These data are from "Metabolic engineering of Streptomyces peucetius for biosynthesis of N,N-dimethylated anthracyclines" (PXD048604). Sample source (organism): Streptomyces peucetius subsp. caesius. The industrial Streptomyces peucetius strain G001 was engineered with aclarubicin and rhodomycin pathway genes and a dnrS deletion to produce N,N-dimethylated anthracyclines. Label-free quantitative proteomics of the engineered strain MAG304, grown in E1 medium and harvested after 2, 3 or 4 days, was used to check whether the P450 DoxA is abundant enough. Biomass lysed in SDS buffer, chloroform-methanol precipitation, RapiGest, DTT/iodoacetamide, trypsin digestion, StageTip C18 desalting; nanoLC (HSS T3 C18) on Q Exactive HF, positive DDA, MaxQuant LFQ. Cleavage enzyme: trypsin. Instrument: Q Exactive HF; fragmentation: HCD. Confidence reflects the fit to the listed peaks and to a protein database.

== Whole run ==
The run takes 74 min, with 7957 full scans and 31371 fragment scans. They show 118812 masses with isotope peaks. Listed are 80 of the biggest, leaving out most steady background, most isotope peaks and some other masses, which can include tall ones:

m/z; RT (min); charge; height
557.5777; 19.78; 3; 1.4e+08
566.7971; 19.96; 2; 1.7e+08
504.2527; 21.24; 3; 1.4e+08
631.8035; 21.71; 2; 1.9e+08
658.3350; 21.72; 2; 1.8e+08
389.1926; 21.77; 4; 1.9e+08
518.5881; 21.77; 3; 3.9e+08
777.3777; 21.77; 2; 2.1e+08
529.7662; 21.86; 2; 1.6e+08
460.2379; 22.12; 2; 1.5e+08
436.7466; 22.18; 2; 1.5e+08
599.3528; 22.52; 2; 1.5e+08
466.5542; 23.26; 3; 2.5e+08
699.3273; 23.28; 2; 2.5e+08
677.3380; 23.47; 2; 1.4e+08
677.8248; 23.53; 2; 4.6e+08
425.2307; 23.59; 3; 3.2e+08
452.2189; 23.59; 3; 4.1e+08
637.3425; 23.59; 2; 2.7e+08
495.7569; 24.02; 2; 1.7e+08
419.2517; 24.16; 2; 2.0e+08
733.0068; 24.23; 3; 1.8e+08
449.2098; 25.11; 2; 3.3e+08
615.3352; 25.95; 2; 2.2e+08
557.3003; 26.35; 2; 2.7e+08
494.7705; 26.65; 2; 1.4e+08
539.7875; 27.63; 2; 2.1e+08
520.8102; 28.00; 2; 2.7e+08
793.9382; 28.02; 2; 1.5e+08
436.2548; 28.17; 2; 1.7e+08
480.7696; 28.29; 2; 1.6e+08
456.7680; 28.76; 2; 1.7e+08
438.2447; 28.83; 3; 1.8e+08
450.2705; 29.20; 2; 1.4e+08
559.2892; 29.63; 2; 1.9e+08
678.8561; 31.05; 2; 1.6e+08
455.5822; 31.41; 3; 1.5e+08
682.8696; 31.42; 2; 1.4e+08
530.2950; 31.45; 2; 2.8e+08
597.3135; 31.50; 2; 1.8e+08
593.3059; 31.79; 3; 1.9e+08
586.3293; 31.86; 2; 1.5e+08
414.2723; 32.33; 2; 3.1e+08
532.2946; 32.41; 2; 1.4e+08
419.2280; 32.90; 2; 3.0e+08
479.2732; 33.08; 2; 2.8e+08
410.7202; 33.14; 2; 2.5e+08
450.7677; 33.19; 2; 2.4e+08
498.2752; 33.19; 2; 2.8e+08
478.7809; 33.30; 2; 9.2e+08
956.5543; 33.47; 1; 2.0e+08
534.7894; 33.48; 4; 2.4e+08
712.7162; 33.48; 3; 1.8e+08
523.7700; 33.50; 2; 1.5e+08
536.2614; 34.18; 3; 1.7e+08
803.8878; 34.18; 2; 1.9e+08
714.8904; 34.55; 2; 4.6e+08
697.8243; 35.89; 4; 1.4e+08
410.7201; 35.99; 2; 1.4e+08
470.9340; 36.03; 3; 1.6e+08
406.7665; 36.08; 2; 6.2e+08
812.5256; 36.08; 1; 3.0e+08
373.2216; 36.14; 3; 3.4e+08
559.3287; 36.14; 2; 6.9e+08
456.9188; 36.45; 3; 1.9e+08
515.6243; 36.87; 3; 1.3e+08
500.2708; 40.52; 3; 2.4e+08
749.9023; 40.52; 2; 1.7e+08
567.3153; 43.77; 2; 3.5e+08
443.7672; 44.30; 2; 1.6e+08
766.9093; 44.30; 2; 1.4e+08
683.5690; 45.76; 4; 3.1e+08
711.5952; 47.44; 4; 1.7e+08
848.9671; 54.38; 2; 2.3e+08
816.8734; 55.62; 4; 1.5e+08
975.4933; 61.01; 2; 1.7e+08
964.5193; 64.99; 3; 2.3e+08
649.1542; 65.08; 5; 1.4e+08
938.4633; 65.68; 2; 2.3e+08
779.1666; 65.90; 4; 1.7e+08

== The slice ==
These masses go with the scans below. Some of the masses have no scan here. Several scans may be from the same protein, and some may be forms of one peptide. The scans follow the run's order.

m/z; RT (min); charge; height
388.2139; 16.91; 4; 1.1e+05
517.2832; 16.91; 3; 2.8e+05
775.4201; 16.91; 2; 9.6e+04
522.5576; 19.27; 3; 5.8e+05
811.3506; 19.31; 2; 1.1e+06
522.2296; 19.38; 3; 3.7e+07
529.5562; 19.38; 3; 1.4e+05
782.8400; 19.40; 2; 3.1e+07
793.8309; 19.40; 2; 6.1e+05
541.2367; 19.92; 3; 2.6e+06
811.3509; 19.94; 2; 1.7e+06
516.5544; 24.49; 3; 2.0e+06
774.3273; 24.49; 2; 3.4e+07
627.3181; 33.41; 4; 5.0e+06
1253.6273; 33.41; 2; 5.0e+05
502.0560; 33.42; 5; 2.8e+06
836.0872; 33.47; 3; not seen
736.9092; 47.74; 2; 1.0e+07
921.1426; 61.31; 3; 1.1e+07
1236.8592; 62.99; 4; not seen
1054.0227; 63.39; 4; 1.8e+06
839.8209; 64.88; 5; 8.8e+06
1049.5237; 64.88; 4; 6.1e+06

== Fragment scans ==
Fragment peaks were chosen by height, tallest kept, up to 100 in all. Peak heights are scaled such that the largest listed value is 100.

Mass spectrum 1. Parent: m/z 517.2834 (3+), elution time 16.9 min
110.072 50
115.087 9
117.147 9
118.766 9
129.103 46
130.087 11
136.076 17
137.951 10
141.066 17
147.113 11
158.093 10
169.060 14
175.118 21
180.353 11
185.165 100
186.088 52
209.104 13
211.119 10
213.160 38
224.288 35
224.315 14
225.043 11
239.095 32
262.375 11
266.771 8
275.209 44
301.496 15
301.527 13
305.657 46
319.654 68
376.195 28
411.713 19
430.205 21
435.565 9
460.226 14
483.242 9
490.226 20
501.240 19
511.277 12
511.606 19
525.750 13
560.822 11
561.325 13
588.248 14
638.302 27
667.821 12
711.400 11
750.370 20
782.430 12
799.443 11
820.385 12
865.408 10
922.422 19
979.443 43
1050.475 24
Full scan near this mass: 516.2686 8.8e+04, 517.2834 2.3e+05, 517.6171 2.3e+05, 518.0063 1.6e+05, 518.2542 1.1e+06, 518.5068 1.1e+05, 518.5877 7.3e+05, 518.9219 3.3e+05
Peak assignments: 175.118 y1, 799.443 y8, 560.822 y11(2+), 158.093 b3(2+), 430.205 b4, 501.240 b5, 638.302 b6, 319.654 b6(2+), 376.195 b7(2+), 411.713 b8(2+), 782.430 y8-NH3, 211.119 b2-NH3, 511.277 parent-H2O(3+), 511.606 parent-NH3(3+), 110.072 Imm-H, 561.325 y11(2+) isotope
Rank 1: ARSDAHLAATGARPR (prob. 99%)

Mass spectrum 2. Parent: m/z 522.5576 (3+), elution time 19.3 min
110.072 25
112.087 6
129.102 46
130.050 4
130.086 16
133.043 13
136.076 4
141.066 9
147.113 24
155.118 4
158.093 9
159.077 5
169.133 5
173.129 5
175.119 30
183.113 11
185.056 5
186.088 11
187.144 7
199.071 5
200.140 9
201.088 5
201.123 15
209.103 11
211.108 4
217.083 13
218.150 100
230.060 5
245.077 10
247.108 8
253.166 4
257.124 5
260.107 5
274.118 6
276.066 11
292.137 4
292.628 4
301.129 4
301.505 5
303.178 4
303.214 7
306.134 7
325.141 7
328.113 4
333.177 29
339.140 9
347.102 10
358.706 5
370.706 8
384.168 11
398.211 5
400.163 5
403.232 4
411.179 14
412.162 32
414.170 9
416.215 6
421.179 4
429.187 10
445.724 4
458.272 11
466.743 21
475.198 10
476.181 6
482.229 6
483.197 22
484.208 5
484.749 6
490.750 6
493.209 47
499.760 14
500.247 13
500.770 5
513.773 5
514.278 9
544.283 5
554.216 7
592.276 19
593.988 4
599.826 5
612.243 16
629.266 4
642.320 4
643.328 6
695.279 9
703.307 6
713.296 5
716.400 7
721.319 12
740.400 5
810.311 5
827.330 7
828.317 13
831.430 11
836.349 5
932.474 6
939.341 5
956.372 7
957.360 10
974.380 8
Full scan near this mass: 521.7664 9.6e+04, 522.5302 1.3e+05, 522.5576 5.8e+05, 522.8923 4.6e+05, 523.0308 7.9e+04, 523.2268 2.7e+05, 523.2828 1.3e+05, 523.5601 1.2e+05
Peak assignments: 147.113 y1, 218.150 y2, 333.177 y3, 493.209 y4, 247.108 y4(2+), 592.276 y5, 721.319 y6, 836.349 y7, 429.187 b3, 629.266 b5, 974.380 b8, 129.102 y1-H2O, 130.086 y1-NH3, 200.140 y2-H2O, 201.123 y2-NH3, 475.198 y4-H2O, 476.181 y4-NH3, 703.307 y6-H2O, 274.118 b2-H2O, 411.179 b3-H2O, 412.162 b3-NH3, 483.197 b4-NH3, 612.243 b5-NH3, 306.134 b5-H2O(2+), 713.296 b6-NH3, 827.330 b7-H2O, 828.317 b7-NH3, 414.170 b7-H2O(2+), 956.372 b8-H2O, 957.360 b8-NH3, 199.071 internal-TD-H2O, 201.088 internal-AE, 209.103 internal-HA, 217.083 internal-TD, 245.077 internal-DE, 260.107 internal-VC[Carbamidomethyl], 276.066 internal-C[Carbamidomethyl]N[Deamidated], 301.129 internal-YH, 347.102 internal-C[Carbamidomethyl]N[Deamidated]A, 110.072 Imm-H, 133.043 Imm-C(cam), 136.076 Imm-Y
Rank 1: QYHAETDEVC[Carbamidomethyl]N[Deamidated]AK (prob. 99%)

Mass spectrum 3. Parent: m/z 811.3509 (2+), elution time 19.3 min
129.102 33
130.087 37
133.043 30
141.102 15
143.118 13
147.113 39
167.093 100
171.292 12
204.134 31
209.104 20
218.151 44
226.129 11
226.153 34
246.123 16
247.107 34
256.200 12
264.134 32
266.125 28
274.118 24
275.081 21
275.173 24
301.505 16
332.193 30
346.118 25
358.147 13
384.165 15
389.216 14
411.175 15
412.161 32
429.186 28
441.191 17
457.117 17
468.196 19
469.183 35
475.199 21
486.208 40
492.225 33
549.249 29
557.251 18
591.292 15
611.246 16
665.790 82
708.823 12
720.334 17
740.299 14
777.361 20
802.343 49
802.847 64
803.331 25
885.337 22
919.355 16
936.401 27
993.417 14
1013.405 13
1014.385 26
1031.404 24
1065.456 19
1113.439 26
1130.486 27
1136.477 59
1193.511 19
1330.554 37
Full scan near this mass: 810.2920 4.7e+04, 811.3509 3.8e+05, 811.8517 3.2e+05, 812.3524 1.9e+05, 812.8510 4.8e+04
Peak assignments: 147.113 y1, 218.151 y2, 332.193 y3, 492.225 y4, 591.292 y5, 720.334 y6, 936.401 y8, 1065.456 y9, 1136.477 y10, 1330.554 y11, 665.790 y11(2+), 486.208 b3, 557.251 b4, 1031.404 b8, 1130.486 b9, 129.102 y1-H2O, 130.087 y1-NH3, 475.199 y4-NH3, 274.118 b2-H2O, 468.196 b3-H2O, 469.183 b3-NH3, 885.337 b7-NH3, 1013.405 b8-H2O, 1014.385 b8-NH3, 1113.439 b9-NH3, 264.134 a2, 802.343 parent-H2O(2+), 802.847 parent-NH3(2+), 266.125 internal-H[Carbamidomethyl]A, 275.081 internal-C[Carbamidomethyl]N, 346.118 internal-C[Carbamidomethyl]NA, 429.186 internal-YH[Carbamidomethyl]A, 133.043 Imm-C(cam)
Rank 1: QYH[Carbamidomethyl]AETDEVC[Carbamidomethyl]NAK (prob. 75%)

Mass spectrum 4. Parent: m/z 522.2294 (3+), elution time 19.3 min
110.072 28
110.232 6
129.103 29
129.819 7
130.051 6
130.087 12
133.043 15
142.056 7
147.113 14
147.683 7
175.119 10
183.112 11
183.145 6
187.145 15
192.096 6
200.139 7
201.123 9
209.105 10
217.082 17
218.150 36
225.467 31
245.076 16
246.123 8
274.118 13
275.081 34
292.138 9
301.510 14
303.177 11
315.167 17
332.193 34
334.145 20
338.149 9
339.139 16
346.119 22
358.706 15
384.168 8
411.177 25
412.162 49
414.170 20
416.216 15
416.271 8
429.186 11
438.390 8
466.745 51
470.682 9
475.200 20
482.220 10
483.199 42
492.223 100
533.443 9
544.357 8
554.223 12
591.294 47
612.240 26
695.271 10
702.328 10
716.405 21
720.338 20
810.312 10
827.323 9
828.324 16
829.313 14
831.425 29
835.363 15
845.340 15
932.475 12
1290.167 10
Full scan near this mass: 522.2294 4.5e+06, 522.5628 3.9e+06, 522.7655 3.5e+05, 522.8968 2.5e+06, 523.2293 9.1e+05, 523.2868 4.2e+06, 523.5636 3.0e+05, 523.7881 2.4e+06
Against scan 2, the neutral mass is about 0.98 Da lighter. The peaks in common include scan 2's b3, y1 and y2. Moved by the same mass: scan 2's y3 to 332.193, y4 to 492.223, y5 to 591.294, y6 to 720.338, y7 to 835.363.
Peak assignments: 147.113 y1, 218.150 y2, 332.193 y3, 492.223 y4, 591.294 y5, 720.338 y6, 835.363 y7, 429.186 b3, 845.340 b7, 129.103 y1-H2O, 130.087 y1-NH3, 200.139 y2-H2O, 201.123 y2-NH3, 315.167 y3-NH3, 475.200 y4-NH3, 702.328 y6-H2O, 274.118 b2-H2O, 411.177 b3-H2O, 412.162 b3-NH3, 482.220 b4-H2O, 483.199 b4-NH3, 612.240 b5-NH3, 827.323 b7-H2O, 828.324 b7-NH3, 414.170 b7-H2O(2+), 209.105 internal-HA, 217.082 internal-TD, 245.076 internal-DE, 275.081 internal-C[Carbamidomethyl]N, 338.149 internal-HAE, 346.119 internal-C[Carbamidomethyl]NA, 110.072 Imm-H, 133.043 Imm-C(cam)
Rank 1: QYHAETDEVC[Carbamidomethyl]NAK (prob. 99%)

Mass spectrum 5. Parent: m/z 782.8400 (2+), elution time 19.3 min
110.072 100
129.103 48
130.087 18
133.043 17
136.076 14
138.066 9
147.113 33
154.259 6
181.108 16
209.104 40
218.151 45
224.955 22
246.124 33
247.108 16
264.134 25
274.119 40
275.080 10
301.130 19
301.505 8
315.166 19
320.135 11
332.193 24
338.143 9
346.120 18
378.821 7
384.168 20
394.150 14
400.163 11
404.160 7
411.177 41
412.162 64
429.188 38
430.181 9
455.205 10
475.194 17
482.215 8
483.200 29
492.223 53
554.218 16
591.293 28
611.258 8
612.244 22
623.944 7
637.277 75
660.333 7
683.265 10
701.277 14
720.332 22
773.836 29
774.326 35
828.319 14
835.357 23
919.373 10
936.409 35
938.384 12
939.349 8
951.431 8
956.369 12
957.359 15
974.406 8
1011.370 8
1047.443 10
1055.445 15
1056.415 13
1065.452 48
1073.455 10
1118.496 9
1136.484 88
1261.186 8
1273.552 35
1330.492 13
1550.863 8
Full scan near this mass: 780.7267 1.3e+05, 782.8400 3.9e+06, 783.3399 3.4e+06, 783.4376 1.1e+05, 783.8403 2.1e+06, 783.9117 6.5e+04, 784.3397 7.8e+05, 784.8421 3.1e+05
Same neutral mass as scan 4, in a different charge state and at about the same time. The peaks in common include scan 4's b3, y1, y2, y3, y4, y5, y6 and y7.
Peak assignments: 147.113 y1, 218.151 y2, 332.193 y3, 492.223 y4, 591.293 y5, 720.332 y6, 835.357 y7, 936.409 y8, 1065.452 y9, 1136.484 y10, 1273.552 y11, 637.277 y11(2+), 429.188 b3, 1073.455 b9, 129.103 y1-H2O, 130.087 y1-NH3, 315.166 y3-NH3, 475.194 y4-NH3, 919.373 y8-NH3, 1047.443 y9-H2O, 274.119 b2-H2O, 411.177 b3-H2O, 412.162 b3-NH3, 482.215 b4-H2O, 483.200 b4-NH3, 611.258 b5-H2O, 612.244 b5-NH3, 828.319 b7-NH3, 956.369 b8-H2O, 957.359 b8-NH3, 1055.445 b9-H2O, 1056.415 b9-NH3, 1330.492 b11-NH3, 701.277 b12-NH3(2+), 264.134 a2, 773.836 parent-H2O(2+), 774.326 parent-NH3(2+), 181.108 internal-HA-CO, 209.104 internal-HA, 275.080 internal-C[Carbamidomethyl]N, 301.130 internal-YH, 320.135 internal-HAE-H2O, 338.143 internal-HAE, 346.120 internal-C[Carbamidomethyl]NA, 110.072 Imm-H, 133.043 Imm-C(cam), 136.076 Imm-Y
Rank 1: QYHAETDEVC[Carbamidomethyl]NAK (prob. 99%)

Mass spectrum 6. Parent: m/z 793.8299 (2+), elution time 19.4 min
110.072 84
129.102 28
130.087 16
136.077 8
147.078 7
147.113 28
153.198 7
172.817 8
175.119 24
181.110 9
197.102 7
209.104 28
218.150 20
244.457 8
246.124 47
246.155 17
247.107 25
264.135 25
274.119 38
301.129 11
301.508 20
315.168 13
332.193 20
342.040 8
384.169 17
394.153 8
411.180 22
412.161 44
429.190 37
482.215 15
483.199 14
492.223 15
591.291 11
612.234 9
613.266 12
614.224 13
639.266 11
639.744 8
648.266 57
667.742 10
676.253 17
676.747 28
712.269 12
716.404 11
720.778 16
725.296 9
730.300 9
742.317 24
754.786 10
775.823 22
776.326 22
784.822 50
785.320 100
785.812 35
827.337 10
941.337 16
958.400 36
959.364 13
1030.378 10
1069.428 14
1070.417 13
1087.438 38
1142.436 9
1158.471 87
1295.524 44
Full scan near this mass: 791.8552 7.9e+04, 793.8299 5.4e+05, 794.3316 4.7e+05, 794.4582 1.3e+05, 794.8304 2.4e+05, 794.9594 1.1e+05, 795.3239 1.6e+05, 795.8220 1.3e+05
Relative to scan 4, the neutral mass is about 21.98 Da heavier. Recurring here: that scan's b3, y1, y2, y3, y4 and y5. Shifted by that mass: that scan's y6 to 742.317.
Peak assignments: 147.113 y1, 218.150 y2, 332.193 y3, 492.223 y4, 591.291 y5, 742.317 y6, 958.400 y8, 1087.438 y9, 1158.471 y10, 1295.524 y11, 648.266 y11(2+), 429.190 b3, 720.778 b12(2+), 129.102 y1-H2O, 130.087 y1-NH3, 315.168 y3-NH3, 725.296 y6-NH3, 1069.428 y9-H2O, 1070.417 y9-NH3, 639.266 y11-H2O(2+), 274.119 b2-H2O, 411.180 b3-H2O, 412.161 b3-NH3, 482.215 b4-H2O, 483.199 b4-NH3, 827.337 b7-H2O, 676.253 b11-H2O(2+), 676.747 b11-NH3(2+), 712.269 b12-NH3(2+), 264.135 a2, 784.822 parent-H2O(2+), 785.320 parent-NH3(2+), 181.110 internal-HA-CO, 209.104 internal-HA, 301.129 internal-YH, 110.072 Imm-H, 136.077 Imm-Y
Rank 1: QYHAETDEVC[Carbamidomethyl]NAK with a sodium ion in place of a proton (+21.982 Da) (unlocalised) (prob. 90%)

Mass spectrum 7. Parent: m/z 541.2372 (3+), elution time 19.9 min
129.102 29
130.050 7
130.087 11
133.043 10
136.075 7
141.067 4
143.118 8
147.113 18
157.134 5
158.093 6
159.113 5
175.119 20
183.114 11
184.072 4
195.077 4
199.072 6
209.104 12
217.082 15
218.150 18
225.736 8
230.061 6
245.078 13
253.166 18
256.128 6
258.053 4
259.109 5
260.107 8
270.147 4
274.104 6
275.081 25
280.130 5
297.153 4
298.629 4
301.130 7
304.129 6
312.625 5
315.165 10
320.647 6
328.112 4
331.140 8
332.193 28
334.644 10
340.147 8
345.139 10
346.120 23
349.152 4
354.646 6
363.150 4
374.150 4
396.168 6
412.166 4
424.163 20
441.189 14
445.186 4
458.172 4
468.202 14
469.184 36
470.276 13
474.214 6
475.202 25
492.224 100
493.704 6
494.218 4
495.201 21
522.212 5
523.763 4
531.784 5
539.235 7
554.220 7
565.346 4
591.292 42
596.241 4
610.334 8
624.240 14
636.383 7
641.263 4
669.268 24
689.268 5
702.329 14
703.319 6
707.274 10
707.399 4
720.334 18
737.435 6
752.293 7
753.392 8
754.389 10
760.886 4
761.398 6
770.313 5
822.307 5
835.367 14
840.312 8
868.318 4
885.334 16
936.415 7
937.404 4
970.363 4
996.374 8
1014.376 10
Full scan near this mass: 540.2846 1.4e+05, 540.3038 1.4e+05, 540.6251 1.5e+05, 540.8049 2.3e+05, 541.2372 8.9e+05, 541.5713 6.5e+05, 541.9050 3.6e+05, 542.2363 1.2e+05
Peak assignments: 147.113 y1, 218.150 y2, 332.193 y3, 492.224 y4, 591.292 y5, 720.334 y6, 835.367 y7, 936.415 y8, 349.152 b2, 129.102 y1-H2O, 130.087 y1-NH3, 315.165 y3-NH3, 474.214 y4-H2O, 475.202 y4-NH3, 702.329 y6-H2O, 703.319 y6-NH3, 331.140 b2-H2O, 468.202 b3-H2O, 469.184 b3-NH3, 539.235 b4-H2O, 669.268 b5-NH3, 334.644 b5-H2O(2+), 770.313 b6-NH3, 885.334 b7-NH3, 1014.376 b8-NH3, 158.093 a1, 199.072 internal-TD-H2O, 209.104 internal-HA, 217.082 internal-TD, 245.078 internal-DE, 260.107 internal-VC[Carbamidomethyl], 275.081 internal-C[Carbamidomethyl]N, 301.130 internal-YH, 346.120 internal-C[Carbamidomethyl]NA, 374.150 internal-VC[Carbamidomethyl]N, 445.186 internal-VC[Carbamidomethyl]NA, 133.043 Imm-C(cam), 136.075 Imm-Y
Rank 1: [Carbamidomethyl]-QYHAETDEVC[Carbamidomethyl]NAK (prob. 30%) or QYH[Carbamidomethyl]AETDEVC[Carbamidomethyl]NAK (prob. 15%)
The peaks do not settle the modification site.

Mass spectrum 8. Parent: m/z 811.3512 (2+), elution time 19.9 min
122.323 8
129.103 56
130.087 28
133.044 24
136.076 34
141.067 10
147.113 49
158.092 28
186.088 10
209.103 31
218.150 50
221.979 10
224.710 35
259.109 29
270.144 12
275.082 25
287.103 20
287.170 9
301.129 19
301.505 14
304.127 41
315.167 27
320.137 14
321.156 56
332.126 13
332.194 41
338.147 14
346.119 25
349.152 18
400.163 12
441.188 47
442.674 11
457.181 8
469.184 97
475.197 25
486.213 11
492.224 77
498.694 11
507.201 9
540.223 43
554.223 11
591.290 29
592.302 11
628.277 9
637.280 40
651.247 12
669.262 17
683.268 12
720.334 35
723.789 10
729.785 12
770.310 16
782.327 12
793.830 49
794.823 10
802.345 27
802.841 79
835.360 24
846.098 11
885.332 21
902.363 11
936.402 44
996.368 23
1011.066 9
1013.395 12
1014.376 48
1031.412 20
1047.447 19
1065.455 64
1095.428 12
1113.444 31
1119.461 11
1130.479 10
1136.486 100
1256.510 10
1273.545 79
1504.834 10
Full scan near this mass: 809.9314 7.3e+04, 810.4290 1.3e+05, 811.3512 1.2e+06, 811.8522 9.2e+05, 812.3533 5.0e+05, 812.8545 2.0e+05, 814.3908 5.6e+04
Peak assignments: -
Rank 1: none found

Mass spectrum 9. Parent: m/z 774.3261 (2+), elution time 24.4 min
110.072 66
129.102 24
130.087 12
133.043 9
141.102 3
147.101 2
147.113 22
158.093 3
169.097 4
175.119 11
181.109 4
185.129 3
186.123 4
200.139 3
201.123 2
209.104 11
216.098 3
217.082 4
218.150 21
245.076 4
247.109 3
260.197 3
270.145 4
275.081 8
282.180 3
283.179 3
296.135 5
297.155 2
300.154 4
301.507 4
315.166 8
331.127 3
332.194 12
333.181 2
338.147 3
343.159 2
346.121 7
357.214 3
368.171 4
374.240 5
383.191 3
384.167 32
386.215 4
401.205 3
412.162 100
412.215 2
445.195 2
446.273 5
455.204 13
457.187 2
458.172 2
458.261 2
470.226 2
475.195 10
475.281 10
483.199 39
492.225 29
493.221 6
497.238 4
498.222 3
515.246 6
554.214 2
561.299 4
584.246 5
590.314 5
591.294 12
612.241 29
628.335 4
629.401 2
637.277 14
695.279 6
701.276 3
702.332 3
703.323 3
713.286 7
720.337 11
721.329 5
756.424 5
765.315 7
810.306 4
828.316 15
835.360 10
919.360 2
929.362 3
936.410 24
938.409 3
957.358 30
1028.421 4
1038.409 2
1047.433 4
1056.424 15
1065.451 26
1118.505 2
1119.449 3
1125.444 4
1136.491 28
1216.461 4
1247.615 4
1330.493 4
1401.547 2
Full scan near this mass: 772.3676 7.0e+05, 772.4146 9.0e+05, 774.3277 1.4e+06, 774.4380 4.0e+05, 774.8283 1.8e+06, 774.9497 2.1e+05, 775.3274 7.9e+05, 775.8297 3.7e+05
Against scan 5, the neutral mass is about 17.03 Da lighter. Recurring here: scan 5's y4, y5, y6, y7, y8, y9, y10 and y11(2+). Moved by the same mass: scan 5's b3 to 412.162, b9 to 1056.424.
Peak assignments: 147.113 y1, 218.150 y2, 332.194 y3, 492.225 y4, 591.294 y5, 720.337 y6, 835.360 y7, 936.410 y8, 1065.451 y9, 1136.491 y10, 637.277 y11(2+), 412.162 b3, 483.199 b4, 612.241 b5, 713.286 b6, 828.316 b7, 957.358 b8, 1056.424 b9, 1216.461 b10, 1330.493 b11, 1401.547 b12, 701.276 b12(2+), 129.102 y1-H2O, 130.087 y1-NH3, 200.139 y2-H2O, 201.123 y2-NH3, 315.166 y3-NH3, 475.195 y4-NH3, 702.332 y6-H2O, 1047.433 y9-H2O, 695.279 b6-H2O, 810.306 b7-H2O, 1038.409 b9-H2O, 247.109 a2, 384.167 a3, 455.204 a4, 584.246 a5, 929.362 a8, 765.315 parent-H2O(2+), 181.109 internal-HA-CO, 209.104 internal-HA, 217.082 internal-TD, 245.076 internal-DE, 275.081 internal-C[Carbamidomethyl]N, 338.147 internal-HAE, 346.121 internal-C[Carbamidomethyl]NA, 445.195 internal-TDEV, 110.072 Imm-H, 133.043 Imm-C(cam)
Rank 1: [Gln->pyro-Glu]-QYHAETDEVC[Carbamidomethyl]NAK (prob. 99%)

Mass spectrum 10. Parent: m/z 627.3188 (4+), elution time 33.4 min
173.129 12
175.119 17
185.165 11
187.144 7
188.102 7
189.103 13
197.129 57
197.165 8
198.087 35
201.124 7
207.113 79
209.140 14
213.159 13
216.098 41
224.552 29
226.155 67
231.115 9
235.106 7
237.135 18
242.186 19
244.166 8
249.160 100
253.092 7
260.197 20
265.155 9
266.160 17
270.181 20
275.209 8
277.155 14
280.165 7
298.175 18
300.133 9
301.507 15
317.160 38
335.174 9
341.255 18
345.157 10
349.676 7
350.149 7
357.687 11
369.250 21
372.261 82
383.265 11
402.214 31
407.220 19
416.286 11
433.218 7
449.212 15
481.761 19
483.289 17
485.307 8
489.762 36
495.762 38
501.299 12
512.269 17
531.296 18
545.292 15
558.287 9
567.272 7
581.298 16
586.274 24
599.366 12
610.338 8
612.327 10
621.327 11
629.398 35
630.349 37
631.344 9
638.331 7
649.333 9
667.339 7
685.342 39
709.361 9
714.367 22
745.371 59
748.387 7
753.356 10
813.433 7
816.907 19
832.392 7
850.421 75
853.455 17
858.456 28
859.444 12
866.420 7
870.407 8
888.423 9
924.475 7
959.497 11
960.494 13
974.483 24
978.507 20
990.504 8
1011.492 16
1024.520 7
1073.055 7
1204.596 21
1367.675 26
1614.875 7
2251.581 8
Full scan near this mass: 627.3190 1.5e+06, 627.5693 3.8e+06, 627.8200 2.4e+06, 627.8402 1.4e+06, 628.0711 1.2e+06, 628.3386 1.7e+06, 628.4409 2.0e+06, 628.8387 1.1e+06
Peak assignments: 275.209 y2, 372.261 y3, 501.299 y4, 630.349 y5, 745.371 y6, 858.456 y7, 959.497 y8, 1204.596 y11, 402.214 y11(3+), 1367.675 y12, 748.387 y13(2+), 816.907 y14(2+), 974.483 y17(2+), 216.098 b3, 1011.492 b10, 483.289 y4-H2O, 612.327 y5-H2O, 198.087 b3-H2O, 345.157 b4-H2O, 188.102 a3, 280.165 internal-PVT-H2O, 298.175 internal-PVT, 512.269 internal-PVTVD, 649.333 internal-PVTVDH, 960.494 y8 isotope
Rank 1: GASFPVTVDHKYGSTTIDEEPKK (prob. 99%)

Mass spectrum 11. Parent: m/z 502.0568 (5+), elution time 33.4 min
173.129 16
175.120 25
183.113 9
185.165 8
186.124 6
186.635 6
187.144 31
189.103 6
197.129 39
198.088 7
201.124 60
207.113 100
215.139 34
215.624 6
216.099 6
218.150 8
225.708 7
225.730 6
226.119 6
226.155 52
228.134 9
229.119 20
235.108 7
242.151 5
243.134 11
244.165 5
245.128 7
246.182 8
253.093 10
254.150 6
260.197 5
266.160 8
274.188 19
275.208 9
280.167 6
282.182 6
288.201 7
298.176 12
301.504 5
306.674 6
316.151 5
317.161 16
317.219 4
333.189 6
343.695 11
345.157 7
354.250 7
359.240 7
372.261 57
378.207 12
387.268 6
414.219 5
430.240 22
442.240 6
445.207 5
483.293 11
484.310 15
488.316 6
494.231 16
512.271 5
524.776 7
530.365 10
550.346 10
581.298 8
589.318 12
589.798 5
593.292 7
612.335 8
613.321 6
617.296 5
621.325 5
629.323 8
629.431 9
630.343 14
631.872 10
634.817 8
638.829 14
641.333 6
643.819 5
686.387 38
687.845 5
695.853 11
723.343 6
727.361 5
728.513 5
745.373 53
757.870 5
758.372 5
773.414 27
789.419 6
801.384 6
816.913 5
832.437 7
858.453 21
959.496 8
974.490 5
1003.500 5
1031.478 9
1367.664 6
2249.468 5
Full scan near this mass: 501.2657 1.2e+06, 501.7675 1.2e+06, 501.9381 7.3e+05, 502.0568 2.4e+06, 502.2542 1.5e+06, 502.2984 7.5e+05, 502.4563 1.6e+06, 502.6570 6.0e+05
The same neutral mass as scan 10, in a different charge state and at about the same time. Recurring here: that scan's y3, y5, y6, y7, y8, y12, y14(2+) and y17(2+).
Peak assignments: 275.208 y2, 372.261 y3, 186.635 y3(2+), 630.343 y5, 745.373 y6, 858.453 y7, 959.496 y8, 1367.664 y12, 816.913 y14(2+), 974.490 y17(2+), 216.099 b3, 354.250 y3-H2O, 483.293 y4-H2O, 242.151 y4-H2O(2+), 612.335 y5-H2O, 613.321 y5-NH3, 306.674 y5-H2O(2+), 727.361 y6-H2O, 198.088 b3-H2O, 345.157 b4-H2O
Rank 1: GASFPVTVDHKYGSTTIDEEPKK (prob. 90%)

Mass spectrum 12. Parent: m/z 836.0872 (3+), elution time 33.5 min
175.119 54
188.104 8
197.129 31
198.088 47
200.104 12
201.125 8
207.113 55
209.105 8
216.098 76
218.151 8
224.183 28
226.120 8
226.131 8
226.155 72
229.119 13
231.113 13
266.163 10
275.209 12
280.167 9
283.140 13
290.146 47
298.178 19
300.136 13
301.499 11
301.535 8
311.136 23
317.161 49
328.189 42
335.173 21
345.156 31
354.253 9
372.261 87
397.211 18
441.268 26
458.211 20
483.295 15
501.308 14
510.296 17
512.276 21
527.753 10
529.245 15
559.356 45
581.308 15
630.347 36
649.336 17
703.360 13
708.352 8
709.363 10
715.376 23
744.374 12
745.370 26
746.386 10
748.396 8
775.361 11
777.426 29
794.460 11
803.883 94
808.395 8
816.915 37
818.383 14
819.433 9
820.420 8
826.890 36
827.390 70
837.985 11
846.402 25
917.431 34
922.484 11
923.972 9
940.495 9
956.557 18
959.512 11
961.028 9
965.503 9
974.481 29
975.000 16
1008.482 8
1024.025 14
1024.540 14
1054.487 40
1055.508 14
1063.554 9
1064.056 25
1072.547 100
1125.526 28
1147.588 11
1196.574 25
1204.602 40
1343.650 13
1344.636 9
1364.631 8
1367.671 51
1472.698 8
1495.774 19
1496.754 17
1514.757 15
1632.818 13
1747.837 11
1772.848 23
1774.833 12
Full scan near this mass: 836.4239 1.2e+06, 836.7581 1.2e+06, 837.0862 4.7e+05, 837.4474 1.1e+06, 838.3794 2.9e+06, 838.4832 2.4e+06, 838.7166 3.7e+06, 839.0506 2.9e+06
Same neutral mass as scan 10, in a different charge state and at about the same time. Shared peaks include that scan's y5, y6, y8, y11, y12, y13(2+), y14(2+) and y17(2+).
Peak assignments: 275.209 y2, 372.261 y3, 501.308 y4, 630.347 y5, 745.370 y6, 959.512 y8, 1147.588 y10, 1204.602 y11, 1367.671 y12, 1495.774 y13, 748.396 y13(2+), 1632.818 y14, 816.915 y14(2+), 1747.837 y15, 923.972 y16(2+), 974.481 y17(2+), 1024.025 y18(2+), 1072.547 y19(2+), 216.098 b3, 354.253 y3-H2O, 483.295 y4-H2O, 808.395 y14-NH3(2+), 1063.554 y19-H2O(2+), 198.088 b3-H2O, 345.156 b4-H2O, 188.104 a3, 280.167 internal-PVT-H2O, 298.178 internal-PVT, 512.276 internal-PVTVD, 649.336 internal-PVTVDH
Rank 1: GASFPVTVDHKYGSTTIDEEPKK (prob. 99%)
Probable second peptide in the scan: QAGAFAAHAAEQLDDR (2+), giving 175.119 y1, 200.104 b2, 290.146 y2, 775.361 y6, 846.402 y7, 917.431 y8, 1054.487 y9, 1125.526 y10, 1196.574 y11

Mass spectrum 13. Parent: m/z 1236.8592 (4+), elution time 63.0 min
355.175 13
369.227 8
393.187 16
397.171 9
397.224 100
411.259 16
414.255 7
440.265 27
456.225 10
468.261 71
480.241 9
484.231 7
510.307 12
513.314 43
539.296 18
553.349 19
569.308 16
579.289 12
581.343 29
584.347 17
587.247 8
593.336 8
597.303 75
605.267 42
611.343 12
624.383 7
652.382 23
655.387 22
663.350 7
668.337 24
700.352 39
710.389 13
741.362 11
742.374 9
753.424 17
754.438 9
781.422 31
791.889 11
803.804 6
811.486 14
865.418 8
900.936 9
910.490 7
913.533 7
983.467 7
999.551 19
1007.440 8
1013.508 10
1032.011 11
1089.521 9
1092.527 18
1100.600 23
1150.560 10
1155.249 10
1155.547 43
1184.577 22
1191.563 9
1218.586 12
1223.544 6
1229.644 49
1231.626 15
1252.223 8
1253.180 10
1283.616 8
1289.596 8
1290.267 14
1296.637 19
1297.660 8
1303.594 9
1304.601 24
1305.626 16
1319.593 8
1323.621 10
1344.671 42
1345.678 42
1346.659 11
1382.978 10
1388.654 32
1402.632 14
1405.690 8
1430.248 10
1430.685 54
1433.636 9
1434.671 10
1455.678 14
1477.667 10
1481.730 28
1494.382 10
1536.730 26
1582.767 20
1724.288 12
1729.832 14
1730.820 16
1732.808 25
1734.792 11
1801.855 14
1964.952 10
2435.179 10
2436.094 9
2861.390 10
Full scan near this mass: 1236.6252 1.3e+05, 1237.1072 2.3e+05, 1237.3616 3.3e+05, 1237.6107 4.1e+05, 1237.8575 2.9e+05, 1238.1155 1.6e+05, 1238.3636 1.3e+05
Peak assignments: -
Rank 1: unidentified

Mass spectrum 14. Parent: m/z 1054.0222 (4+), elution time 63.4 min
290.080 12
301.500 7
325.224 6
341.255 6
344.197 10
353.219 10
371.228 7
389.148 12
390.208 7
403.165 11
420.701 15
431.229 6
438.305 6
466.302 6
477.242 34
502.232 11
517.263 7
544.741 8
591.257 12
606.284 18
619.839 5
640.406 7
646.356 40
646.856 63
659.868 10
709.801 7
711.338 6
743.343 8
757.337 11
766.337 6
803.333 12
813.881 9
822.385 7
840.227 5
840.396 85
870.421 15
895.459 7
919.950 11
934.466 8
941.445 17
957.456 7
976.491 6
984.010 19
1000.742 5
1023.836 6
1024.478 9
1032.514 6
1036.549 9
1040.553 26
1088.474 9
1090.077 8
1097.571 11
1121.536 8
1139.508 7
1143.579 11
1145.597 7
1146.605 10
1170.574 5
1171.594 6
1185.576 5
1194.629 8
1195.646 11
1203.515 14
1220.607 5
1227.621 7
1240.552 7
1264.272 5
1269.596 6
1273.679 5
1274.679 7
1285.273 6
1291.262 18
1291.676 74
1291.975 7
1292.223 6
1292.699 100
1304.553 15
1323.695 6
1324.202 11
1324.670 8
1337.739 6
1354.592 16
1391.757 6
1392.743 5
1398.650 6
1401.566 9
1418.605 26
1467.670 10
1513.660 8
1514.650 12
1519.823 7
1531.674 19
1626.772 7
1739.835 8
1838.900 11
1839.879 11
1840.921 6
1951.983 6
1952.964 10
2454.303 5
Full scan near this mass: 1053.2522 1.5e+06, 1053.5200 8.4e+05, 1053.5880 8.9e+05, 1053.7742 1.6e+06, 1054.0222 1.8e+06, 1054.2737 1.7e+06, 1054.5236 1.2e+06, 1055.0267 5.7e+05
Peak assignments: 390.208 y3, 477.242 y4, 606.284 y5, 743.343 y6, 840.396 y7, 420.701 y7(2+), 941.445 y8, 1088.474 y9, 544.741 y9(2+), 1203.515 y10, 1304.553 y11, 1418.605 y12, 709.801 y12(2+), 1531.674 y13, 766.337 y13(2+), 711.338 y18(3+), 341.255 b3, 438.305 b4, 1143.579 b10, 984.010 b18(2+), 1040.553 b19(2+), 1090.077 b20(2+), 1146.605 b21(2+), 822.385 y7-H2O, 1024.478 y9-CH4SO, 1139.508 y10-CH4SO, 1240.552 y11-CH4SO, 1354.592 y12-CH4SO, 1401.566 y12-NH3, 1513.660 y13-H2O, 1514.650 y13-NH3, 757.337 y13-H2O(2+), 1170.574 y20-H2O(2+), 325.224 internal-KPV, 344.197 internal-PVF, 389.148 internal-C[Carbamidomethyl]EV, 403.165 internal-LC[Carbamidomethyl]E, 431.229 internal-PVFS, 502.232 internal-VLC[Carbamidomethyl]E, 591.257 internal-PVFSC[Carbamidomethyl]
Rank 1: VLKPVFSC[Carbamidomethyl]PDPIRGGDDILVLC[Carbamidomethyl]EVLNTDM[Oxidation]TPHESNTR via the M+2 peak (prob. 99%)

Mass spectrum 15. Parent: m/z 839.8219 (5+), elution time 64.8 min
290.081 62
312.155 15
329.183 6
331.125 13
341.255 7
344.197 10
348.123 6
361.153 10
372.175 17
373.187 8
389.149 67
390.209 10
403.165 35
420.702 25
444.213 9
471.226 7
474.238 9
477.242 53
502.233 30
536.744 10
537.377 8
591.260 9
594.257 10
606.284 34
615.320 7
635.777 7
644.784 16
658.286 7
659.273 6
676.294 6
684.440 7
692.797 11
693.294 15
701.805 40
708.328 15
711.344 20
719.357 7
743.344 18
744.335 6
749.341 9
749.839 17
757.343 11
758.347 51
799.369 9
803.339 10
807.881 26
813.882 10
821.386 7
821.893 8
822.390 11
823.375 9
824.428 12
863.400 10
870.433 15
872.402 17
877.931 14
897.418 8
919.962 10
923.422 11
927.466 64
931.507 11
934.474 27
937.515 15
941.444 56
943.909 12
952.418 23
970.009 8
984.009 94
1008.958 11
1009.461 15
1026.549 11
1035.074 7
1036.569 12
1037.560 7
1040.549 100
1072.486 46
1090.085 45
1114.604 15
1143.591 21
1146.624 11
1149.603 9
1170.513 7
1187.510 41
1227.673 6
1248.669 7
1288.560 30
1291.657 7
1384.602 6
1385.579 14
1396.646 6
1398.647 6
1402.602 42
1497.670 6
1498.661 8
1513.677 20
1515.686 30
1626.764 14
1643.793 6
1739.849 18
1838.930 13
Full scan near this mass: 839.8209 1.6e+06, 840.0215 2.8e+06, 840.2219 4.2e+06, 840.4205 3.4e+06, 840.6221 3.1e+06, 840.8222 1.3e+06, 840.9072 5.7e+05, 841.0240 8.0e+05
Peak assignments: 390.209 y3, 477.242 y4, 606.284 y5, 743.344 y6, 372.175 y6(2+), 420.702 y7(2+), 941.444 y8, 471.226 y8(2+), 1072.486 y9, 536.744 y9(2+), 1187.510 y10, 594.257 y10(2+), 1288.560 y11, 644.784 y11(2+), 1402.602 y12, 701.805 y12(2+), 1515.686 y13, 758.347 y13(2+), 807.881 y14(2+), 872.402 y15(2+), 952.418 y16(2+), 1008.958 y17(2+), 341.255 b3, 537.377 b5, 684.440 b6, 931.507 b8, 1143.591 b10, 927.466 b17(2+), 984.009 b18(2+), 1040.549 b19(2+), 1090.085 b20(2+), 1146.624 b21(2+), 373.187 y3-NH3, 822.390 y7-H2O, 823.375 y7-NH3, 635.777 y11-H2O(2+), 1384.602 y12-H2O, 1385.579 y12-NH3, 692.797 y12-H2O(2+), 693.294 y12-NH3(2+), 1497.670 y13-H2O, 1498.661 y13-NH3, 749.341 y13-H2O(2+), 749.839 y13-NH3(2+), 799.369 y14-NH3(2+), 863.400 y15-H2O(2+), 943.909 y16-NH3(2+), 290.081 internal-C[Carbamidomethyl]E, 329.183 internal-LNT, 331.125 internal-NTD, 344.197 internal-PVF, 348.123 internal-TDM, 389.149 internal-C[Carbamidomethyl]EV, 403.165 internal-LC[Carbamidomethyl]E, 502.233 internal-VLC[Carbamidomethyl]E, 591.260 internal-PVFSC[Carbamidomethyl], 1009.461 y17(2+) isotope
Rank 1: VLKPVFSC[Carbamidomethyl]PDPIRGGDDILVLC[Carbamidomethyl]EVLNTDMTPHESNTR (prob. 99%)

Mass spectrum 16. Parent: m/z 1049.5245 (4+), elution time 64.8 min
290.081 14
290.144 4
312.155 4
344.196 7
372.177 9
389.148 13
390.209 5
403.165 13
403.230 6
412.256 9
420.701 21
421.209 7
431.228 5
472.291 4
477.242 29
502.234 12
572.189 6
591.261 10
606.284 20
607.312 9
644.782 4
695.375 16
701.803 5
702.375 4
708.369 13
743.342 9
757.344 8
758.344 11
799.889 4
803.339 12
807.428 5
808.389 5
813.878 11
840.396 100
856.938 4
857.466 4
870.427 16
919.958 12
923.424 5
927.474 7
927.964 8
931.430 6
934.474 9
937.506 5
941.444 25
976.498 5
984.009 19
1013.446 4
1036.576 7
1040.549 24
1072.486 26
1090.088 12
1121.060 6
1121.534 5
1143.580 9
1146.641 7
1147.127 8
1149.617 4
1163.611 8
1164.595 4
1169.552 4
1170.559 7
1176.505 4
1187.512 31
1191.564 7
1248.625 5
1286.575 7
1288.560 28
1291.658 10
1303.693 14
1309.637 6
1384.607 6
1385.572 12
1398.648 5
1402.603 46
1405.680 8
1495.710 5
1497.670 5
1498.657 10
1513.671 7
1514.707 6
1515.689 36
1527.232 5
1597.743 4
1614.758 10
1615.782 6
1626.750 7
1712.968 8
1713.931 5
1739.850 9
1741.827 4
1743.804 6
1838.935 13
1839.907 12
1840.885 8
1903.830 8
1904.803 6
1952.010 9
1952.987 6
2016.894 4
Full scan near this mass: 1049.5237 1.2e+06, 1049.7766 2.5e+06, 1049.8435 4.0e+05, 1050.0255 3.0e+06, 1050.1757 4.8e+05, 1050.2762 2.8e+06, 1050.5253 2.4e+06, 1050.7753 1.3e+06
Same neutral mass as scan 15, at another charge and at about the same time. Recurring here: that scan's y9, y10, y11, y11(2+), y12, y12(2+), y13 and y13(2+).
Peak assignments: 390.209 y3, 477.242 y4, 606.284 y5, 743.342 y6, 372.177 y6(2+), 840.396 y7, 420.701 y7(2+), 941.444 y8, 1072.486 y9, 1187.512 y10, 1288.560 y11, 644.782 y11(2+), 1402.603 y12, 701.803 y12(2+), 1515.689 y13, 758.344 y13(2+), 1614.758 y14, 1743.804 y15, 1903.830 y16, 1143.580 b10, 927.474 b17(2+), 984.009 b18(2+), 1040.549 b19(2+), 1090.088 b20(2+), 1385.572 y12-NH3, 1497.670 y13-H2O, 1498.657 y13-NH3, 1597.743 y14-NH3, 290.081 internal-C[Carbamidomethyl]E, 344.196 internal-PVF, 389.148 internal-C[Carbamidomethyl]EV, 403.165 internal-LC[Carbamidomethyl]E, 431.228 internal-PVFS, 472.291 internal-KPVF, 502.234 internal-VLC[Carbamidomethyl]E, 591.261 internal-PVFSC[Carbamidomethyl]
Rank 1: VLKPVFSC[Carbamidomethyl]PDPIRGGDDILVLC[Carbamidomethyl]EVLNTDMTPHESNTR (prob. 99%)

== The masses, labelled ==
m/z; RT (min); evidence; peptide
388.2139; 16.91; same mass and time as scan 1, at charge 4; ARSDAHLAATGARPR
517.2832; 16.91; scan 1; ARSDAHLAATGARPR
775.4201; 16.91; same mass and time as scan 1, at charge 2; ARSDAHLAATGARPR
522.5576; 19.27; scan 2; QYHAETDEVC[Carbamidomethyl]N[Deamidated]AK
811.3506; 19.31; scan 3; QYH[Carbamidomethyl]AETDEVC[Carbamidomethyl]NAK (uncertain)
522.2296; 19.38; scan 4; QYHAETDEVC[Carbamidomethyl]NAK
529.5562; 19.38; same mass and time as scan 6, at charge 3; QYHAETDEVC[Carbamidomethyl]NAK plus a sodium ion in place of a proton (+21.982 Da), site not determined
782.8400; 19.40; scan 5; QYHAETDEVC[Carbamidomethyl]NAK
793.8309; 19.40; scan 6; QYHAETDEVC[Carbamidomethyl]NAK and a sodium ion in place of a proton (+21.982 Da), position not fixed by the fragments
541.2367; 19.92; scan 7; [Carbamidomethyl]-QYHAETDEVC[Carbamidomethyl]NAK (only a guess)
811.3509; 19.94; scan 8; not assigned
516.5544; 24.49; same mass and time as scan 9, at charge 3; [Gln->pyro-Glu]-QYHAETDEVC[Carbamidomethyl]NAK
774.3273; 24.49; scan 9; [Gln->pyro-Glu]-QYHAETDEVC[Carbamidomethyl]NAK
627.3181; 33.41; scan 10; GASFPVTVDHKYGSTTIDEEPKK
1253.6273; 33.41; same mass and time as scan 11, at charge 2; GASFPVTVDHKYGSTTIDEEPKK
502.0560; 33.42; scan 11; GASFPVTVDHKYGSTTIDEEPKK
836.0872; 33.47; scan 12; GASFPVTVDHKYGSTTIDEEPKK
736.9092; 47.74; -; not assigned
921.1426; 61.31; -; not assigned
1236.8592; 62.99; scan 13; not assigned
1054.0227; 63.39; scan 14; VLKPVFSC[Carbamidomethyl]PDPIRGGDDILVLC[Carbamidomethyl]EVLNTDM[Oxidation]TPHESNTR via the M+2 peak
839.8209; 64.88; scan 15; VLKPVFSC[Carbamidomethyl]PDPIRGGDDILVLC[Carbamidomethyl]EVLNTDMTPHESNTR
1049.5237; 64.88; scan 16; VLKPVFSC[Carbamidomethyl]PDPIRGGDDILVLC[Carbamidomethyl]EVLNTDMTPHESNTR